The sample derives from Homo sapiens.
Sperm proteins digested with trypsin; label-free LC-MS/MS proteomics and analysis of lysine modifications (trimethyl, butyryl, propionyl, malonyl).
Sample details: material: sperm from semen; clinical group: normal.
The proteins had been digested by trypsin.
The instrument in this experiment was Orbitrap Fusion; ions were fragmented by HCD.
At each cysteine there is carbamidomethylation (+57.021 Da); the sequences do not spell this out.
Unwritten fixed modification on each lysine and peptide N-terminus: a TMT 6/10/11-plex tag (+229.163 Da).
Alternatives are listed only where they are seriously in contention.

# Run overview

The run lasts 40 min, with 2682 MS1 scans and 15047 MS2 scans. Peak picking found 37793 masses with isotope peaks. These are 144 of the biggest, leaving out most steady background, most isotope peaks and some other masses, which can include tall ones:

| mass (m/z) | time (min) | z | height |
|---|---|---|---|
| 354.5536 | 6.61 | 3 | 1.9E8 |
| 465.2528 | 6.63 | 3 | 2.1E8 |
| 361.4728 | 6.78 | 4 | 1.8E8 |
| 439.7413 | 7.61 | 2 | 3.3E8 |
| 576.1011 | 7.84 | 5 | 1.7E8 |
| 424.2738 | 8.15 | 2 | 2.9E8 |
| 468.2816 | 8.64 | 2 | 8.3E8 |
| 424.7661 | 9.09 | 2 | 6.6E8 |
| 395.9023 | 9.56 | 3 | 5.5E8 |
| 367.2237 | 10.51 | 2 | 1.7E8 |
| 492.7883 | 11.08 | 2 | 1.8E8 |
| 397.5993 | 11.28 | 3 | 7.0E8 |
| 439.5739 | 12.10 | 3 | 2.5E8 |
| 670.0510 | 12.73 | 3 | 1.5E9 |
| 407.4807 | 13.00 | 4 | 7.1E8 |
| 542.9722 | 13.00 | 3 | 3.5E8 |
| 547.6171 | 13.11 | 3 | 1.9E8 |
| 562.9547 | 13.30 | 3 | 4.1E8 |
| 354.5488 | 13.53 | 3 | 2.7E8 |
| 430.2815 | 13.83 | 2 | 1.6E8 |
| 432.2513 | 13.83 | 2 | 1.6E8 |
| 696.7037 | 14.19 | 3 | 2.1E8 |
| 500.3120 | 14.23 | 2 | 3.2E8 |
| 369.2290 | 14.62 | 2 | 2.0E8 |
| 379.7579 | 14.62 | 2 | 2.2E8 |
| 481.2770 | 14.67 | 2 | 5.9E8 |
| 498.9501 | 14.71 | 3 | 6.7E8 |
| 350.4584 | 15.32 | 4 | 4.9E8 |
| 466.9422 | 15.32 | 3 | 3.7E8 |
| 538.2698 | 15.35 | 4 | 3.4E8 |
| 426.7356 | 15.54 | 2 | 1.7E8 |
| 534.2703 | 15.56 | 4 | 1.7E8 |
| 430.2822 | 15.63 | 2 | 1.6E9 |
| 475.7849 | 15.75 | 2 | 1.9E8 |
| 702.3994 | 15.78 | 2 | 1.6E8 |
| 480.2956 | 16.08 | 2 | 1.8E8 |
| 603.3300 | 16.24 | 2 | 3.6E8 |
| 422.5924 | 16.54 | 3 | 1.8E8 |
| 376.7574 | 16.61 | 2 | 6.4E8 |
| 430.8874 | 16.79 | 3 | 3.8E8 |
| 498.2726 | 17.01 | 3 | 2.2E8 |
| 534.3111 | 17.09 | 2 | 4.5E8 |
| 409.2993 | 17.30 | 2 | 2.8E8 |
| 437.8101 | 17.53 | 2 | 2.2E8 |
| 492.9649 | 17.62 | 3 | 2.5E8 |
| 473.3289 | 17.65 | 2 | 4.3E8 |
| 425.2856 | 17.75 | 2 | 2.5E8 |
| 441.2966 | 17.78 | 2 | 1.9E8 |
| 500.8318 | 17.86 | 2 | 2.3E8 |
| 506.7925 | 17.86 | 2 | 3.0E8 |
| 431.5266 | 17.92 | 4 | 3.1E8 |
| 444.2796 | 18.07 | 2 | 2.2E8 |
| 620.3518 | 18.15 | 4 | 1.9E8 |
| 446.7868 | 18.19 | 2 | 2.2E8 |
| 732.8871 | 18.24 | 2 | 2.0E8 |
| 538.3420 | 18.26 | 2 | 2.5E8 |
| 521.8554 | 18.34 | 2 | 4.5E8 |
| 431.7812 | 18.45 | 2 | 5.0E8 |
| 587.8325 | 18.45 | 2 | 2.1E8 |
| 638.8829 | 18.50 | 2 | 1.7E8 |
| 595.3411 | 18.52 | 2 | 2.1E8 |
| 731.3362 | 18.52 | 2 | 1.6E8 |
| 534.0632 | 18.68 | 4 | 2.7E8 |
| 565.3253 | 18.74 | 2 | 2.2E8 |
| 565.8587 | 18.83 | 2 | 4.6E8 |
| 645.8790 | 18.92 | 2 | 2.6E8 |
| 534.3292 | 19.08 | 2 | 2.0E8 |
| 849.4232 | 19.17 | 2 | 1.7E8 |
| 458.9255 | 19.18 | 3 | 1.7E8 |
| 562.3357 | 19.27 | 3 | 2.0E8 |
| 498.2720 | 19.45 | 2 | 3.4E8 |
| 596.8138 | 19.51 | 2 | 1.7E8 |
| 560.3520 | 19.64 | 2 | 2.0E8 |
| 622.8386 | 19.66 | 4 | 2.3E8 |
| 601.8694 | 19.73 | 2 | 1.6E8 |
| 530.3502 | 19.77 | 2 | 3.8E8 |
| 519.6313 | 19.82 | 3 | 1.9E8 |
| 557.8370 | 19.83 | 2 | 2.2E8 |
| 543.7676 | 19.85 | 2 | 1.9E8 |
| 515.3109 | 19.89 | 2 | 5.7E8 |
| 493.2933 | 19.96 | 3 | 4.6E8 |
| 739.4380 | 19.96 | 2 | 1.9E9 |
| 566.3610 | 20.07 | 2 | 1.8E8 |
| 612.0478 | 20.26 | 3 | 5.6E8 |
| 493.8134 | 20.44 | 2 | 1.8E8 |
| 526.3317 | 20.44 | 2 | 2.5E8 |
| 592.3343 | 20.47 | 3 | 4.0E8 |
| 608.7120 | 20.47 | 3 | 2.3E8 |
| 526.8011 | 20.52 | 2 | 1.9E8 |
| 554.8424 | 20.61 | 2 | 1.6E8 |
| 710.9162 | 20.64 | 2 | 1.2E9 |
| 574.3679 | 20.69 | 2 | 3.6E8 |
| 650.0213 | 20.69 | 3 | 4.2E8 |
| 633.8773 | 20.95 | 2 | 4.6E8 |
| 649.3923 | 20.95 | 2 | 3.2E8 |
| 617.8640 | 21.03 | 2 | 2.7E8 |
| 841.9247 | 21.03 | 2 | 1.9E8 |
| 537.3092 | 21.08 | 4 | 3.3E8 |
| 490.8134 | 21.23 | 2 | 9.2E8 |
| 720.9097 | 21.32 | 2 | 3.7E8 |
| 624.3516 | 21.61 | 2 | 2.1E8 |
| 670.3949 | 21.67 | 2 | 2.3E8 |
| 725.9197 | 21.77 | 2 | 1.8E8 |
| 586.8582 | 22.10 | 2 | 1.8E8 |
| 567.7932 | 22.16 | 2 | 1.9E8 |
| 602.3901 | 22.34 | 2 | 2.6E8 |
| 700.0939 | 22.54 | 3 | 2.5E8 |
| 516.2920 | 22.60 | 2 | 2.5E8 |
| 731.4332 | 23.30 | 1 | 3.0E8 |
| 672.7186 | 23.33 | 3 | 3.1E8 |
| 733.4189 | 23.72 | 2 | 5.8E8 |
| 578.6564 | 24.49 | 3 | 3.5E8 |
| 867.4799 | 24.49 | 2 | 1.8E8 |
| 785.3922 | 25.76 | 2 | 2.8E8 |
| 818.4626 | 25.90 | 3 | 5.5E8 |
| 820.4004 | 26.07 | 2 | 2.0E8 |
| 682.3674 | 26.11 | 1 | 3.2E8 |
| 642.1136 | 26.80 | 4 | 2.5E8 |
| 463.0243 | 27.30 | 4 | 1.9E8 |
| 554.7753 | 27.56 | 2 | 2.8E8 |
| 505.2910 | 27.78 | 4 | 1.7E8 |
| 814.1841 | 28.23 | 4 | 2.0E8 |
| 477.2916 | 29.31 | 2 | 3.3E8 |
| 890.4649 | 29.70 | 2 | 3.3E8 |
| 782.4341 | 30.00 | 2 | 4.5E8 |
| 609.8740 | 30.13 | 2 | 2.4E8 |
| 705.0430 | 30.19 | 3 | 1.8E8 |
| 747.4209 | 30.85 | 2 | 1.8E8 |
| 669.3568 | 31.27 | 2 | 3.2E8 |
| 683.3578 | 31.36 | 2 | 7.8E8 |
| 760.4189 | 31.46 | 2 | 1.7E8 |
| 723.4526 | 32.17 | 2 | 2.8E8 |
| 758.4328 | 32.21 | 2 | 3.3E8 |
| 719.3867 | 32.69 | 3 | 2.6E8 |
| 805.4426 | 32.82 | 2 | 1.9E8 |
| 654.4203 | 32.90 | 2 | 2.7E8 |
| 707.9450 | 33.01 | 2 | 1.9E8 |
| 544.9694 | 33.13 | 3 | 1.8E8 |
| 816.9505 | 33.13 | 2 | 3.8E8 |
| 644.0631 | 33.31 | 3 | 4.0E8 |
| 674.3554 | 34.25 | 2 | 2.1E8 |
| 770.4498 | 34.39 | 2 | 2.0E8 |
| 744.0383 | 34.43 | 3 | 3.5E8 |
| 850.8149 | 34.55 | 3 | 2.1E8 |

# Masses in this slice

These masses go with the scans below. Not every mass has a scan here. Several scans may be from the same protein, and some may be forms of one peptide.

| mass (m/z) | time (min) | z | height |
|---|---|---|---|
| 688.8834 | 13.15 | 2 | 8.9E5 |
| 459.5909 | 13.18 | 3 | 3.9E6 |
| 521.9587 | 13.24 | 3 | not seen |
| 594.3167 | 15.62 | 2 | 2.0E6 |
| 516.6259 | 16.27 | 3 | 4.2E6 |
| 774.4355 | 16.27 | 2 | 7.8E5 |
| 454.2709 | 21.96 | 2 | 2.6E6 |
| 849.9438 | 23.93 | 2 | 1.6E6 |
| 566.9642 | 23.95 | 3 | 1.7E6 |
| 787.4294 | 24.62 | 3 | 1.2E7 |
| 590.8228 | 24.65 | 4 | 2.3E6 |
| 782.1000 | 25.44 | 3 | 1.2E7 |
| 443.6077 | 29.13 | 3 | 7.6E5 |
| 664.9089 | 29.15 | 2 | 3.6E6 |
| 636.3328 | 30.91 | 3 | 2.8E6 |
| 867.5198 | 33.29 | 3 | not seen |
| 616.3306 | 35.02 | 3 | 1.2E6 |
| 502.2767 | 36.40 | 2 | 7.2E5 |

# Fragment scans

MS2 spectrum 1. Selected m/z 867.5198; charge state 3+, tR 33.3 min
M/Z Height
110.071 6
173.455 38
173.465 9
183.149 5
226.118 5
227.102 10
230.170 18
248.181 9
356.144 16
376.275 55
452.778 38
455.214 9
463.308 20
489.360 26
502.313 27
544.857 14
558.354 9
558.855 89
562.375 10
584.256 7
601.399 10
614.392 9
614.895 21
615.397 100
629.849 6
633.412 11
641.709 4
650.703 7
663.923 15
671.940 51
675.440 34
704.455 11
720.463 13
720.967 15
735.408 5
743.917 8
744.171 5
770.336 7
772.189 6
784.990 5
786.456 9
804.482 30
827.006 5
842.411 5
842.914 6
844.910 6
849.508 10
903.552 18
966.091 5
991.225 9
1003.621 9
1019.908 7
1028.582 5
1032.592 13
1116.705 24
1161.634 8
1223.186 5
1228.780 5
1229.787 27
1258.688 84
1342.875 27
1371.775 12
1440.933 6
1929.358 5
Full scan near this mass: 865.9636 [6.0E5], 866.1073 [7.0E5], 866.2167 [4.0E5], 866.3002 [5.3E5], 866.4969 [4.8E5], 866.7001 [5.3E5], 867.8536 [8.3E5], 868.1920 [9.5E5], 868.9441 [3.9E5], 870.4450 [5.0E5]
Matched peaks:
* 227.102 = PE internal
* 230.170 = tag ion
* 356.144 = PEE internal
* 376.275 = y1
* 452.778 = b4 2+
* 455.214 = PEEV internal
* 489.360 = y2
* 502.313 = b5 2+
* 558.855 = b6 2+
* 584.256 = PEEVE internal
* 615.397 = b7 2+
* 629.849 = y8 2+
* 671.940 = b8 2+
* 675.440 = y3
* 720.463 = b9 2+
* 720.967 = b9 2+ isotope
* 770.336 = PEEVEW internal
* 784.990 = b10 2+
* 804.482 = y4
* 849.508 = b11 2+
* 903.552 = y5
* 1003.621 = b5
* 1032.592 = y6
* 1116.705 = b6
* 1161.634 = y7
* 1229.787 = b7
* 1258.688 = y8
* 1342.875 = b8
* 1371.775 = y9
Putative IDs:
1) TKTDVLILPEEVEWIK, almost certain, 99%
From: Endoplasmic reticulum aminopeptidase 1 (ERAP1, Q9NZ08)

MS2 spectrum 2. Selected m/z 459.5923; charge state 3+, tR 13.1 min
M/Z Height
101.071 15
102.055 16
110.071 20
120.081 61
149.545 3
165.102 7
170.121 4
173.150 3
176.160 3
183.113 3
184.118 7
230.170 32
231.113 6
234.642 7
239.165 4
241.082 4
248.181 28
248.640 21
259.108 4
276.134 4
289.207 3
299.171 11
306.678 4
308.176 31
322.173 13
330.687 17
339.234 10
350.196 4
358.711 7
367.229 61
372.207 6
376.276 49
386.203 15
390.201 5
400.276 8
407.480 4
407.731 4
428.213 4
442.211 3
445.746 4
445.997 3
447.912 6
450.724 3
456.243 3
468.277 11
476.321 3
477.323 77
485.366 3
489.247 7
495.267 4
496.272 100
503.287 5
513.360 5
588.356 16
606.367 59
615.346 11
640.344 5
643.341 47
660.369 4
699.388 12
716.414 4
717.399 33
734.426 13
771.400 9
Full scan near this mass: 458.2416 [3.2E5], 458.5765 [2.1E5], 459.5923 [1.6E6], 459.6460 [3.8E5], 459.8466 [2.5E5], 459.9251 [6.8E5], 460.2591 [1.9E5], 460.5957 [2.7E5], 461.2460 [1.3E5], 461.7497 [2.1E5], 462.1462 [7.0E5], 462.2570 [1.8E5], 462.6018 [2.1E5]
Matched peaks:
* 101.071 = immonium Q
* 102.055 = immonium E
* 110.071 = immonium H
* 120.081 = immonium F
* 184.118 = b1 2+
* 230.170 = tag ion
* 239.165 = y2 2+
* 248.640 = b2 2+
* 276.134 = FQ internal
* 322.173 = b3 2+
* 339.234 = a1
* 358.711 = y4-H2O 2+
* 367.229 = b1
* 376.276 = y1
* 386.203 = b4 2+
* 442.211 = b5-NH3 2+
* 450.724 = b5 2+
* 468.277 = a2
* 477.323 = y2
* 496.272 = b2
* 588.356 = y3-H2O
* 606.367 = y3
* 615.346 = a3
* 643.341 = b3
* 716.414 = y4-H2O
* 717.399 = y4-NH3
* 734.426 = y4
* 771.400 = b4
Putative IDs:
1) HEFQETK, almost certain, 99%
From: Cilia- and flagella-associated protein 157 (CFAP157, Q5JU67)

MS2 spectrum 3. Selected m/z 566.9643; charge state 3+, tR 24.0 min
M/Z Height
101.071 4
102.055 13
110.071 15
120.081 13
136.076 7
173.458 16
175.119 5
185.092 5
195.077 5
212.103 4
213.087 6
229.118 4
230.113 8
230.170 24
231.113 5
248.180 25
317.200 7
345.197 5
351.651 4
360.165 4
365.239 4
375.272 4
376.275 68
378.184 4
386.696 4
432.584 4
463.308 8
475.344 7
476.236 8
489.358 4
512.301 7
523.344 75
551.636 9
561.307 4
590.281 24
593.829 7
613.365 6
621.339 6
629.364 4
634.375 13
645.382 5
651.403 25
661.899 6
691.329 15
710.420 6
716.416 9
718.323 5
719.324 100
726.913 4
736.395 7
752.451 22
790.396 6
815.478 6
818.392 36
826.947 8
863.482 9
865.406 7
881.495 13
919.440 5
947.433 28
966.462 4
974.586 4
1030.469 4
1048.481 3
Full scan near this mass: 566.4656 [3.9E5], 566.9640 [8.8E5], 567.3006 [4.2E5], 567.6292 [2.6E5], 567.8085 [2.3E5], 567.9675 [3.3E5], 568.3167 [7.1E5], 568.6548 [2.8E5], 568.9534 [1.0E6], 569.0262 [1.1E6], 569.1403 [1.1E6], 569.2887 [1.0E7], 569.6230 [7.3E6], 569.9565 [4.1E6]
Matched peaks:
* 101.071 = immonium Q
* 102.055 = immonium E
* 120.081 = immonium F
* 212.103 = TQ-H2O internal
* 229.118 = EV internal
* 230.113 = TQ internal
* 230.170 = tag ion
* 317.200 = a1
* 345.197 = b1
* 376.275 = y1
* 476.236 = b2
* 523.344 = y2
* 590.281 = b3
* 634.375 = y3-NH3
* 651.403 = y3
* 691.329 = a4
* 719.324 = b4
* 752.451 = y4
* 790.396 = a5
* 818.392 = b5
* 863.482 = y5-H2O
* 881.495 = y5
* 919.440 = a6
* 947.433 = b6
* 1030.469 = b7-H2O
* 1048.481 = b7
Putative IDs:
1) DMNEVETQFK, almost certain, 99%
From: Endoplasmic reticulum aminopeptidase 1 (ERAP1, Q9NZ08)

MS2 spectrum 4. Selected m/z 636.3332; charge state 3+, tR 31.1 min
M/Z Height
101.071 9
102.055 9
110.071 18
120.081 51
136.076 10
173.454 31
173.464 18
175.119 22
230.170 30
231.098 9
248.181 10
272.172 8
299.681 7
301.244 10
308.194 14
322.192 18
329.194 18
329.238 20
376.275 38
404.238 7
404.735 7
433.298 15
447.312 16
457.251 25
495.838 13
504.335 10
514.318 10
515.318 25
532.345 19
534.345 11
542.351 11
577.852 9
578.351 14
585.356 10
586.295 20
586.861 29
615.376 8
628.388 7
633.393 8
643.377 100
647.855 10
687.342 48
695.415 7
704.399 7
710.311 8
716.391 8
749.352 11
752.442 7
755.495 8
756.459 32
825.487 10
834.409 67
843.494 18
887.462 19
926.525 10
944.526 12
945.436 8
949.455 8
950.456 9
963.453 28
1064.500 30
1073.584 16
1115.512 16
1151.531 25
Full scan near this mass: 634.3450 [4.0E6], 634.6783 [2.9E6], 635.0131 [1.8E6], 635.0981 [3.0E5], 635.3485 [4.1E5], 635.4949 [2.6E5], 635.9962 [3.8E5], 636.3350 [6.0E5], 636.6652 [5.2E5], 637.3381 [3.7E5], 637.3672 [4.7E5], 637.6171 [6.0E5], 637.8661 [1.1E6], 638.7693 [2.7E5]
Matched peaks:
* 101.071 = immonium Q
* 102.055 = immonium E
* 120.081 = immonium F
* 175.119 = y1
* 230.170 = tag ion
* 231.098 = TE internal
* 272.172 = y2
* 301.244 = a1
* 329.194 = y3
* 329.238 = b1
* 457.251 = y4
* 515.318 = b2
* 586.295 = y5
* 615.376 = a3
* 643.377 = b3
* 687.342 = y6
* 756.459 = b4
* 825.487 = b5-H2O
* 834.409 = y7
* 843.494 = b5
* 926.525 = b6-H2O
* 945.436 = y8-H2O
* 963.453 = y8
* 1064.500 = y9
* 1073.584 = b7
* 1151.531 = y10
Putative IDs:
1) VWQLSTEFTEQGPR, almost certain, 99%
From: Cytoplasmic dynein 2 intermediate chain 2 (DYNC2I2, Q96EX3)

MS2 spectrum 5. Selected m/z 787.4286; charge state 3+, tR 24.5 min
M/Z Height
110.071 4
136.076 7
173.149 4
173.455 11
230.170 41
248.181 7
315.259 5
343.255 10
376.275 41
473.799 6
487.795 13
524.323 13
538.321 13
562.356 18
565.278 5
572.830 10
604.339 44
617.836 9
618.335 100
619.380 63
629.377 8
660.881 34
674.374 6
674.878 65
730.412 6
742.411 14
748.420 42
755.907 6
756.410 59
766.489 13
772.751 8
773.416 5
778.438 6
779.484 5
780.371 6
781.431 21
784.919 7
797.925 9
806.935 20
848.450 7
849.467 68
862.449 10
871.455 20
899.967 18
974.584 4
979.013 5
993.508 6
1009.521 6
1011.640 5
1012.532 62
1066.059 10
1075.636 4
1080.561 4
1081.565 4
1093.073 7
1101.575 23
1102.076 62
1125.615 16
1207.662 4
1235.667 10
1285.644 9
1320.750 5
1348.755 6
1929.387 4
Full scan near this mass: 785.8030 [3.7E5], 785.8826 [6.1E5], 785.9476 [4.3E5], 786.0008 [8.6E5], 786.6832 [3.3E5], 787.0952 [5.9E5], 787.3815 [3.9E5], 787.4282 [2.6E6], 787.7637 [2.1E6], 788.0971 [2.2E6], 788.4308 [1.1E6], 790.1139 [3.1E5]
Matched peaks:
* 136.076 = immonium Y
* 230.170 = tag ion
* 315.259 = a1
* 343.255 = b1
* 376.275 = y1
* 487.795 = b4 2+
* 538.321 = b5 2+
* 562.356 = y2
* 618.335 = b6 2+
* 619.380 = y3
* 674.878 = b7 2+
* 730.412 = y4-H2O
* 748.420 = y4
* 756.410 = b8 2+
* 781.431 = precursor-H2O 3+
* 797.925 = b9-H2O 2+
* 806.935 = b9 2+
* 849.467 = y5
* 862.449 = b10-H2O 2+
* 871.455 = b10 2+
* 899.967 = b11 2+
* 974.584 = b4
* 1009.521 = y12 2+
* 1012.532 = y6
* 1075.636 = b5
* 1125.615 = y7
* 1235.667 = b6
* 1285.644 = y8
* 1320.750 = a7
* 1348.755 = b7
Putative IDs:
1) LKCNTCIYTEGWK, almost certain, 99%
From: Prostate and testis expressed protein 4 (PATE4, P0C8F1)

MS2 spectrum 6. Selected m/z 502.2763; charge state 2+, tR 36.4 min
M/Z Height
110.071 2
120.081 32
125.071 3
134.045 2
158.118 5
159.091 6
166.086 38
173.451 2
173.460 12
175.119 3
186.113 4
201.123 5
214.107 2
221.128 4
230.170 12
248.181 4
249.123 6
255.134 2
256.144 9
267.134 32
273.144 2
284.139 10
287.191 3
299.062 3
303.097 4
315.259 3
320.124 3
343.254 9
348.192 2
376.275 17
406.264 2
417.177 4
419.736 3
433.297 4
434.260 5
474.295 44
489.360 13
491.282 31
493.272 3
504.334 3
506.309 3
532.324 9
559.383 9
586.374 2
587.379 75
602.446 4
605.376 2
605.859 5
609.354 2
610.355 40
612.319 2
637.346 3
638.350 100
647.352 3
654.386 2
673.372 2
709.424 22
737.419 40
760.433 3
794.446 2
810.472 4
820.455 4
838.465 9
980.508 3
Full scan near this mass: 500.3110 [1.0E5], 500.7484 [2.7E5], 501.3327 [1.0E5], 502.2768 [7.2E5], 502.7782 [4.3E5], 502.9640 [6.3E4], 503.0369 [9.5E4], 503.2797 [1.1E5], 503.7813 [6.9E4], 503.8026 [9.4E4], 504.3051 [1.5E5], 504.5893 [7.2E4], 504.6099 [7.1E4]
Matched peaks: no ion series assigned
Putative IDs: unidentified

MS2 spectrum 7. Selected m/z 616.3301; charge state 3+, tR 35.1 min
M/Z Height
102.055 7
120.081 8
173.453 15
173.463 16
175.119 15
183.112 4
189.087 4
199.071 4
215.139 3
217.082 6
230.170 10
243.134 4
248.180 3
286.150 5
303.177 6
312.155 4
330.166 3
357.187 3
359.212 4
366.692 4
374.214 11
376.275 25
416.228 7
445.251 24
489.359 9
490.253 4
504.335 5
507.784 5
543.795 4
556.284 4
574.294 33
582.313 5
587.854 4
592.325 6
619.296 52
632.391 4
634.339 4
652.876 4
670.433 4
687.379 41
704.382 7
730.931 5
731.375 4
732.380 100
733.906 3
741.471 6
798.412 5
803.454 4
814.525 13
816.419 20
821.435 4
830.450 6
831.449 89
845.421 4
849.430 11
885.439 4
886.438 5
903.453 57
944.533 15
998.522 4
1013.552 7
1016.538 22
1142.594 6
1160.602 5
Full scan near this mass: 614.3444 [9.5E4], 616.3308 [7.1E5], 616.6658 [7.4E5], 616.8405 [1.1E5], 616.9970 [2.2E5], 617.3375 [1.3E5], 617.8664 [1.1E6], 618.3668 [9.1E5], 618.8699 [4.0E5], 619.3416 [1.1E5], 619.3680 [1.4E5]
Matched peaks:
* 102.055 = immonium E
* 175.119 = y1
* 189.087 = SE-CO internal
* 199.071 = SE-H2O internal
* 215.139 = EL-CO internal
* 217.082 = SE internal
* 230.170 = tag ion
* 243.134 = EL internal
* 286.150 = y2-NH3
* 303.177 = y2
* 312.155 = LSE-H2O internal
* 330.166 = LSE internal
* 357.187 = y3-NH3
* 359.212 = b1
* 374.214 = y3
* 445.251 = y4
* 490.253 = b2
* 556.284 = y5-H2O
* 574.294 = y5
* 619.296 = b3
* 687.379 = y6
* 704.382 = a4
* 732.380 = b4
* 798.412 = y7-H2O
* 803.454 = a5
* 816.419 = y7
* 831.449 = b5
* 885.439 = y8-H2O
* 886.438 = y8-H2O isotope
* 903.453 = y8
* 944.533 = b6
* 998.522 = y9-H2O
* 1013.552 = b7-H2O
* 1016.538 = y9
* 1142.594 = b8-H2O
* 1160.602 = b8
Putative IDs:
1) EMELVLSELEAAQR, almost certain, 99%
From: Protein phosphatase 1 regulatory subunit 36 (PPP1R36, Q96LQ0)

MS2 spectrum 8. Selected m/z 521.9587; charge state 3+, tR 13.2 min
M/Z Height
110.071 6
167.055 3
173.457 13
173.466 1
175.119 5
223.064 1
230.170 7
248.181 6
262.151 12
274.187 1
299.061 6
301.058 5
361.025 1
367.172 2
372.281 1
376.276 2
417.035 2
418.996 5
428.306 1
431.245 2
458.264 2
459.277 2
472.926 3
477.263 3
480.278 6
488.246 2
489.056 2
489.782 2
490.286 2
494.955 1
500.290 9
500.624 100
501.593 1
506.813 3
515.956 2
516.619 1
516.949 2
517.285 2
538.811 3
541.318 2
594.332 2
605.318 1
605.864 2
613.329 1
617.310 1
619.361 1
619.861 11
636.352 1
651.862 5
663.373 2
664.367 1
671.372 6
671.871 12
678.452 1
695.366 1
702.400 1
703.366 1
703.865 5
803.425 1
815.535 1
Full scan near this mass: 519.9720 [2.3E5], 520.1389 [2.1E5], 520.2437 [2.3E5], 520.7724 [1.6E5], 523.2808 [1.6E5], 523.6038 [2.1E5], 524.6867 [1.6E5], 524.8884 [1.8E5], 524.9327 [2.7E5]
Matched peaks:
* 175.119 = y1
* 230.170 = tag ion
* 262.151 = y2
* 480.278 = y6 2+
* 488.246 = y4
* 490.286 = b2
* 500.624 = precursor-CH4SO 3+
* 515.956 = precursor-H2O 3+
* 538.811 = b5 2+
* 541.318 = b3-CH4SO
* 594.332 = y8 2+
* 605.318 = b3
* 651.862 = b7 2+
* 695.366 = b8 2+
Putative IDs:
1) M(ox)LDKNPESR, highly likely, 90%
From: Calcium/calmodulin-dependent protein kinase kinase 2 (CAMKK2, Q96RR4)

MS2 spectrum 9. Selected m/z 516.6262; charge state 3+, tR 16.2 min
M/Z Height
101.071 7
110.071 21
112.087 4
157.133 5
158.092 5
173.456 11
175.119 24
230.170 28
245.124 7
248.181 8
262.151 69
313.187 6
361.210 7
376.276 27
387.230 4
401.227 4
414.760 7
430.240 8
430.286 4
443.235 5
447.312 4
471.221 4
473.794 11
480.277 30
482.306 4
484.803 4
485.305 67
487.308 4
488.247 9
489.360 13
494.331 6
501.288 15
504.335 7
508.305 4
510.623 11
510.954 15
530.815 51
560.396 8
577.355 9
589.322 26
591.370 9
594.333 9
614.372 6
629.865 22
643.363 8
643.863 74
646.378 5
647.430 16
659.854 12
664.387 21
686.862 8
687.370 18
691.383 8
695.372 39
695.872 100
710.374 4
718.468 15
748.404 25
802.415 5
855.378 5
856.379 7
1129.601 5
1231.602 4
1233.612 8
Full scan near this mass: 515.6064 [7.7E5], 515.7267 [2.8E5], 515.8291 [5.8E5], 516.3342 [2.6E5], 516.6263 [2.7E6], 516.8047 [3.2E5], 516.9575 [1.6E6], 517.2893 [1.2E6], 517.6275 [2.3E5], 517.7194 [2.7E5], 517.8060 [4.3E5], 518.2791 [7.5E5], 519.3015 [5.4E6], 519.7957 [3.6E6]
Compared with scan 8, the neutral mass is about 16.00 Da lighter. Shared peaks include scan 8's y1, y2, y4, y6 2+ and y8 2+. Shifted by that mass, divided by the ion's charge: scan 8's b3 to 589.322, b5 2+ to 530.815, b7 2+ to 643.863.
Matched peaks:
* 112.087 = immonium R-NH3
* 158.092 = y1-NH3
* 175.119 = y1
* 230.170 = tag ion
* 245.124 = y2-NH3
* 262.151 = y2
* 361.210 = b1
* 471.221 = y4-NH3
* 473.794 = b4 2+
* 480.277 = y6 2+
* 488.247 = y4
* 510.623 = precursor-H2O 3+
* 510.954 = precursor-NH3 3+
* 530.815 = b5 2+
* 589.322 = b3
* 594.333 = y8 2+
* 643.863 = b7 2+
Putative IDs:
1) MLDKNPESR, almost certain, 99%
From: Calcium/calmodulin-dependent protein kinase kinase 2 (CAMKK2, Q96RR4)

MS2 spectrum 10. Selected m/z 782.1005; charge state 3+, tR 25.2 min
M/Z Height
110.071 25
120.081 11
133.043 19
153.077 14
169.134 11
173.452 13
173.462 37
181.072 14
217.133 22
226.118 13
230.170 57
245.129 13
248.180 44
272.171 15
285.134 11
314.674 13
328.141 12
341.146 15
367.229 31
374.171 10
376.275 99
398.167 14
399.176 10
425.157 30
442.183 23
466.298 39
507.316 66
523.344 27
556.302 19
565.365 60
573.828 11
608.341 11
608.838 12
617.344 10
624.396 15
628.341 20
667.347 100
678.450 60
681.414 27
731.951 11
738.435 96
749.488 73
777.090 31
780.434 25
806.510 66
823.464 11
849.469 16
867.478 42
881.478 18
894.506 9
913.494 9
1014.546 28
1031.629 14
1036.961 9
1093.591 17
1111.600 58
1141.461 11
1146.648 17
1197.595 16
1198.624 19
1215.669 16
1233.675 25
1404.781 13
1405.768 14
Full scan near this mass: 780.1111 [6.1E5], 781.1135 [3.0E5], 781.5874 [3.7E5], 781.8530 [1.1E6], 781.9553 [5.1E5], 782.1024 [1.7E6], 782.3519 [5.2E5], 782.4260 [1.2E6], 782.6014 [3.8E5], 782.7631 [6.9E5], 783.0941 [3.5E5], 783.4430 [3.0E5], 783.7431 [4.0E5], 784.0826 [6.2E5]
Matched peaks:
* 110.071 = immonium H
* 120.081 = immonium F
* 217.133 = PF-CO internal
* 226.118 = PQ internal
* 230.170 = tag ion
* 245.129 = PF internal
* 341.146 = PQD internal
* 367.229 = b1
* 374.171 = PFE internal
* 376.275 = y1
* 398.167 = GPQD internal
* 466.298 = b2
* 523.344 = y2
* 556.302 = y8 2+
* 565.365 = b3
* 573.828 = b9 2+
* 608.341 = b10-H2O 2+
* 608.838 = b10-H2O 2+ isotope
* 617.344 = b10 2+
* 624.396 = y3
* 678.450 = b4
* 681.414 = y4
* 738.435 = y5
* 749.488 = b5
* 806.510 = b6
* 849.469 = y6-H2O
* 867.478 = y6
* 1014.546 = y7
* 1031.629 = b8
* 1093.591 = y8-H2O
* 1111.600 = y8
* 1146.648 = b9
* 1198.624 = y9
* 1215.669 = b10-H2O
* 1233.675 = b10
Putative IDs:
1) HVVIAGPQDSPFEGGTFK, highly likely, 90%
From: Ubiquitin-conjugating enzyme E2 N (UBE2N, P61088)

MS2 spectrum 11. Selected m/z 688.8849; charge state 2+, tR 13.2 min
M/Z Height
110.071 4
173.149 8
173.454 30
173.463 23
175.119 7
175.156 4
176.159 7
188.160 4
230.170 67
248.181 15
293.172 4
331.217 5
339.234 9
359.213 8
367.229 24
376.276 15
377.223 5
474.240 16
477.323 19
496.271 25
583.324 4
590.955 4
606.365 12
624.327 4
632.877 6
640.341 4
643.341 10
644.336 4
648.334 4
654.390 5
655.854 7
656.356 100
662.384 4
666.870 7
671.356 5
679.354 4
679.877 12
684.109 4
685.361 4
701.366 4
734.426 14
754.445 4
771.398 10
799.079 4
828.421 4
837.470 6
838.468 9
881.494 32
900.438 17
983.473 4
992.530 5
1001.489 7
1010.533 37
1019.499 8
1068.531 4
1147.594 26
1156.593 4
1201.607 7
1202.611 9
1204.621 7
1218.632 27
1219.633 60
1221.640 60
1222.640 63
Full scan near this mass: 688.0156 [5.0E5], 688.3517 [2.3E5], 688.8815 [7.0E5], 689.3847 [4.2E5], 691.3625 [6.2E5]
Same neutral mass as scan 2, at another charge and at about the same time. Shared peaks include scan 2's b1, b2, b3, b4, y1, y2, y3 and y4.
Matched peaks:
* 110.071 = immonium H
* 230.170 = tag ion
* 339.234 = a1
* 367.229 = b1
* 376.276 = y1
* 477.323 = y2
* 496.271 = b2
* 606.365 = y3
* 643.341 = b3
* 679.877 = precursor-H2O 2+
* 734.426 = y4
* 771.398 = b4
* 881.494 = y5
* 900.438 = b5
* 983.473 = b6-H2O
* 992.530 = y6-H2O
* 1001.489 = b6
* 1010.533 = y6
Putative IDs:
1) HEFQETK, almost certain, 99%
From: Cilia- and flagella-associated protein 157 (CFAP157, Q5JU67)

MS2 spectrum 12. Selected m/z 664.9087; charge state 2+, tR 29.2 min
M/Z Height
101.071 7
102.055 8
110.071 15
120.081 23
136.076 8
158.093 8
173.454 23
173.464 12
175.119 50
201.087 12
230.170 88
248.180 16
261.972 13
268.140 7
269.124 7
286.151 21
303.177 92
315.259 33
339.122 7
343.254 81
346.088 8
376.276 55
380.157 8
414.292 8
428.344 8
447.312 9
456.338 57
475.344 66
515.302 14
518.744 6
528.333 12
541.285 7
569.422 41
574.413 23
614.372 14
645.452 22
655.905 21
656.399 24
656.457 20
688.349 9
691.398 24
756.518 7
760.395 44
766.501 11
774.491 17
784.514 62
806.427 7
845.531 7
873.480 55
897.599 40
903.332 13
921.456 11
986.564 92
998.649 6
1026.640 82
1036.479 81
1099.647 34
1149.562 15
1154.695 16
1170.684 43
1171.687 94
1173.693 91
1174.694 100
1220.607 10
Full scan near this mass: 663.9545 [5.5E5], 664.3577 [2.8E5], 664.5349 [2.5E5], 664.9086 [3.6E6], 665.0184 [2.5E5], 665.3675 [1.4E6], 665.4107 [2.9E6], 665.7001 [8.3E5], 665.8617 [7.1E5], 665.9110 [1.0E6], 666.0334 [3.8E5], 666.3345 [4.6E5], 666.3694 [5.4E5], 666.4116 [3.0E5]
Matched peaks:
* 101.071 = immonium Q
* 102.055 = immonium E
* 158.093 = y1-NH3
* 175.119 = y1
* 230.170 = tag ion
* 286.151 = y2-NH3
* 303.177 = y2
* 315.259 = a1
* 343.254 = b1
* 428.344 = a2
* 456.338 = b2
* 569.422 = b3
* 655.905 = precursor-H2O 2+
* 656.399 = precursor-NH3 2+
* 656.457 = b4
* 756.518 = a5
* 760.395 = y6
* 766.501 = b5-H2O
* 784.514 = b5
* 873.480 = y7
* 897.599 = b6
* 986.564 = y8
* 998.649 = a7
* 1026.640 = b7
* 1154.695 = b8
Putative IDs:
1) LLLSQLEQR, almost certain, 99%
From: Cilia- and flagella-associated protein 157 (CFAP157, Q5JU67)

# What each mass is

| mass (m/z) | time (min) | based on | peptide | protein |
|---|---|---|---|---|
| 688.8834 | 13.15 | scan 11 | HEFQETK | CFAP157 |
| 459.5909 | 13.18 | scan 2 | HEFQETK | CFAP157 |
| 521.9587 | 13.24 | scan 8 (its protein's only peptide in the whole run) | M(ox)LDKNPESR | CAMKK2 (rests on one peptide) |
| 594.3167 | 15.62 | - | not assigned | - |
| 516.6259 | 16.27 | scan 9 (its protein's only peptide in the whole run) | MLDKNPESR | CAMKK2 (rests on one peptide) |
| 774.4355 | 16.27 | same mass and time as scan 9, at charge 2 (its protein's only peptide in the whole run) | MLDKNPESR | CAMKK2 (rests on one peptide) |
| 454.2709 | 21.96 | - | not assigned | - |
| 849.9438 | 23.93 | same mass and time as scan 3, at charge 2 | DMNEVETQFK | ERAP1 |
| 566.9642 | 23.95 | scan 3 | DMNEVETQFK | ERAP1 |
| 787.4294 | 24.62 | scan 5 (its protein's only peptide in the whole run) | LKCNTCIYTEGWK | PATE4 (rests on one peptide) |
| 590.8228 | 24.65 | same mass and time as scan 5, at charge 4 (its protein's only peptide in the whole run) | LKCNTCIYTEGWK | PATE4 (rests on one peptide) |
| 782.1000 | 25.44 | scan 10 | HVVIAGPQDSPFEGGTFK | UBE2N |
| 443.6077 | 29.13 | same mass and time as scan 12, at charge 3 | LLLSQLEQR | CFAP157 |
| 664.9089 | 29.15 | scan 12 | LLLSQLEQR | CFAP157 |
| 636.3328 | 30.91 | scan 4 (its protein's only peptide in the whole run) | VWQLSTEFTEQGPR | DYNC2I2 (rests on one peptide) |
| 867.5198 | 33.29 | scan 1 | TKTDVLILPEEVEWIK | ERAP1 |
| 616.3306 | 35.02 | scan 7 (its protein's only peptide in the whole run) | EMELVLSELEAAQR | PPP1R36 (rests on one peptide) |
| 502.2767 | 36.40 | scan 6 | not assigned | - |

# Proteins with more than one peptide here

- Scans 1 and 3: 2 peptides of Endoplasmic reticulum aminopeptidase 1 (ERAP1, Q9NZ08). These scans cover residues 584-599 and 691-700 of its 941 residues.
- Scans 2, 11 and 12: 2 peptides of Cilia- and flagella-associated protein 157 (CFAP157, Q5JU67). These scans cover residues 128-134 and 309-317 of its 520 residues.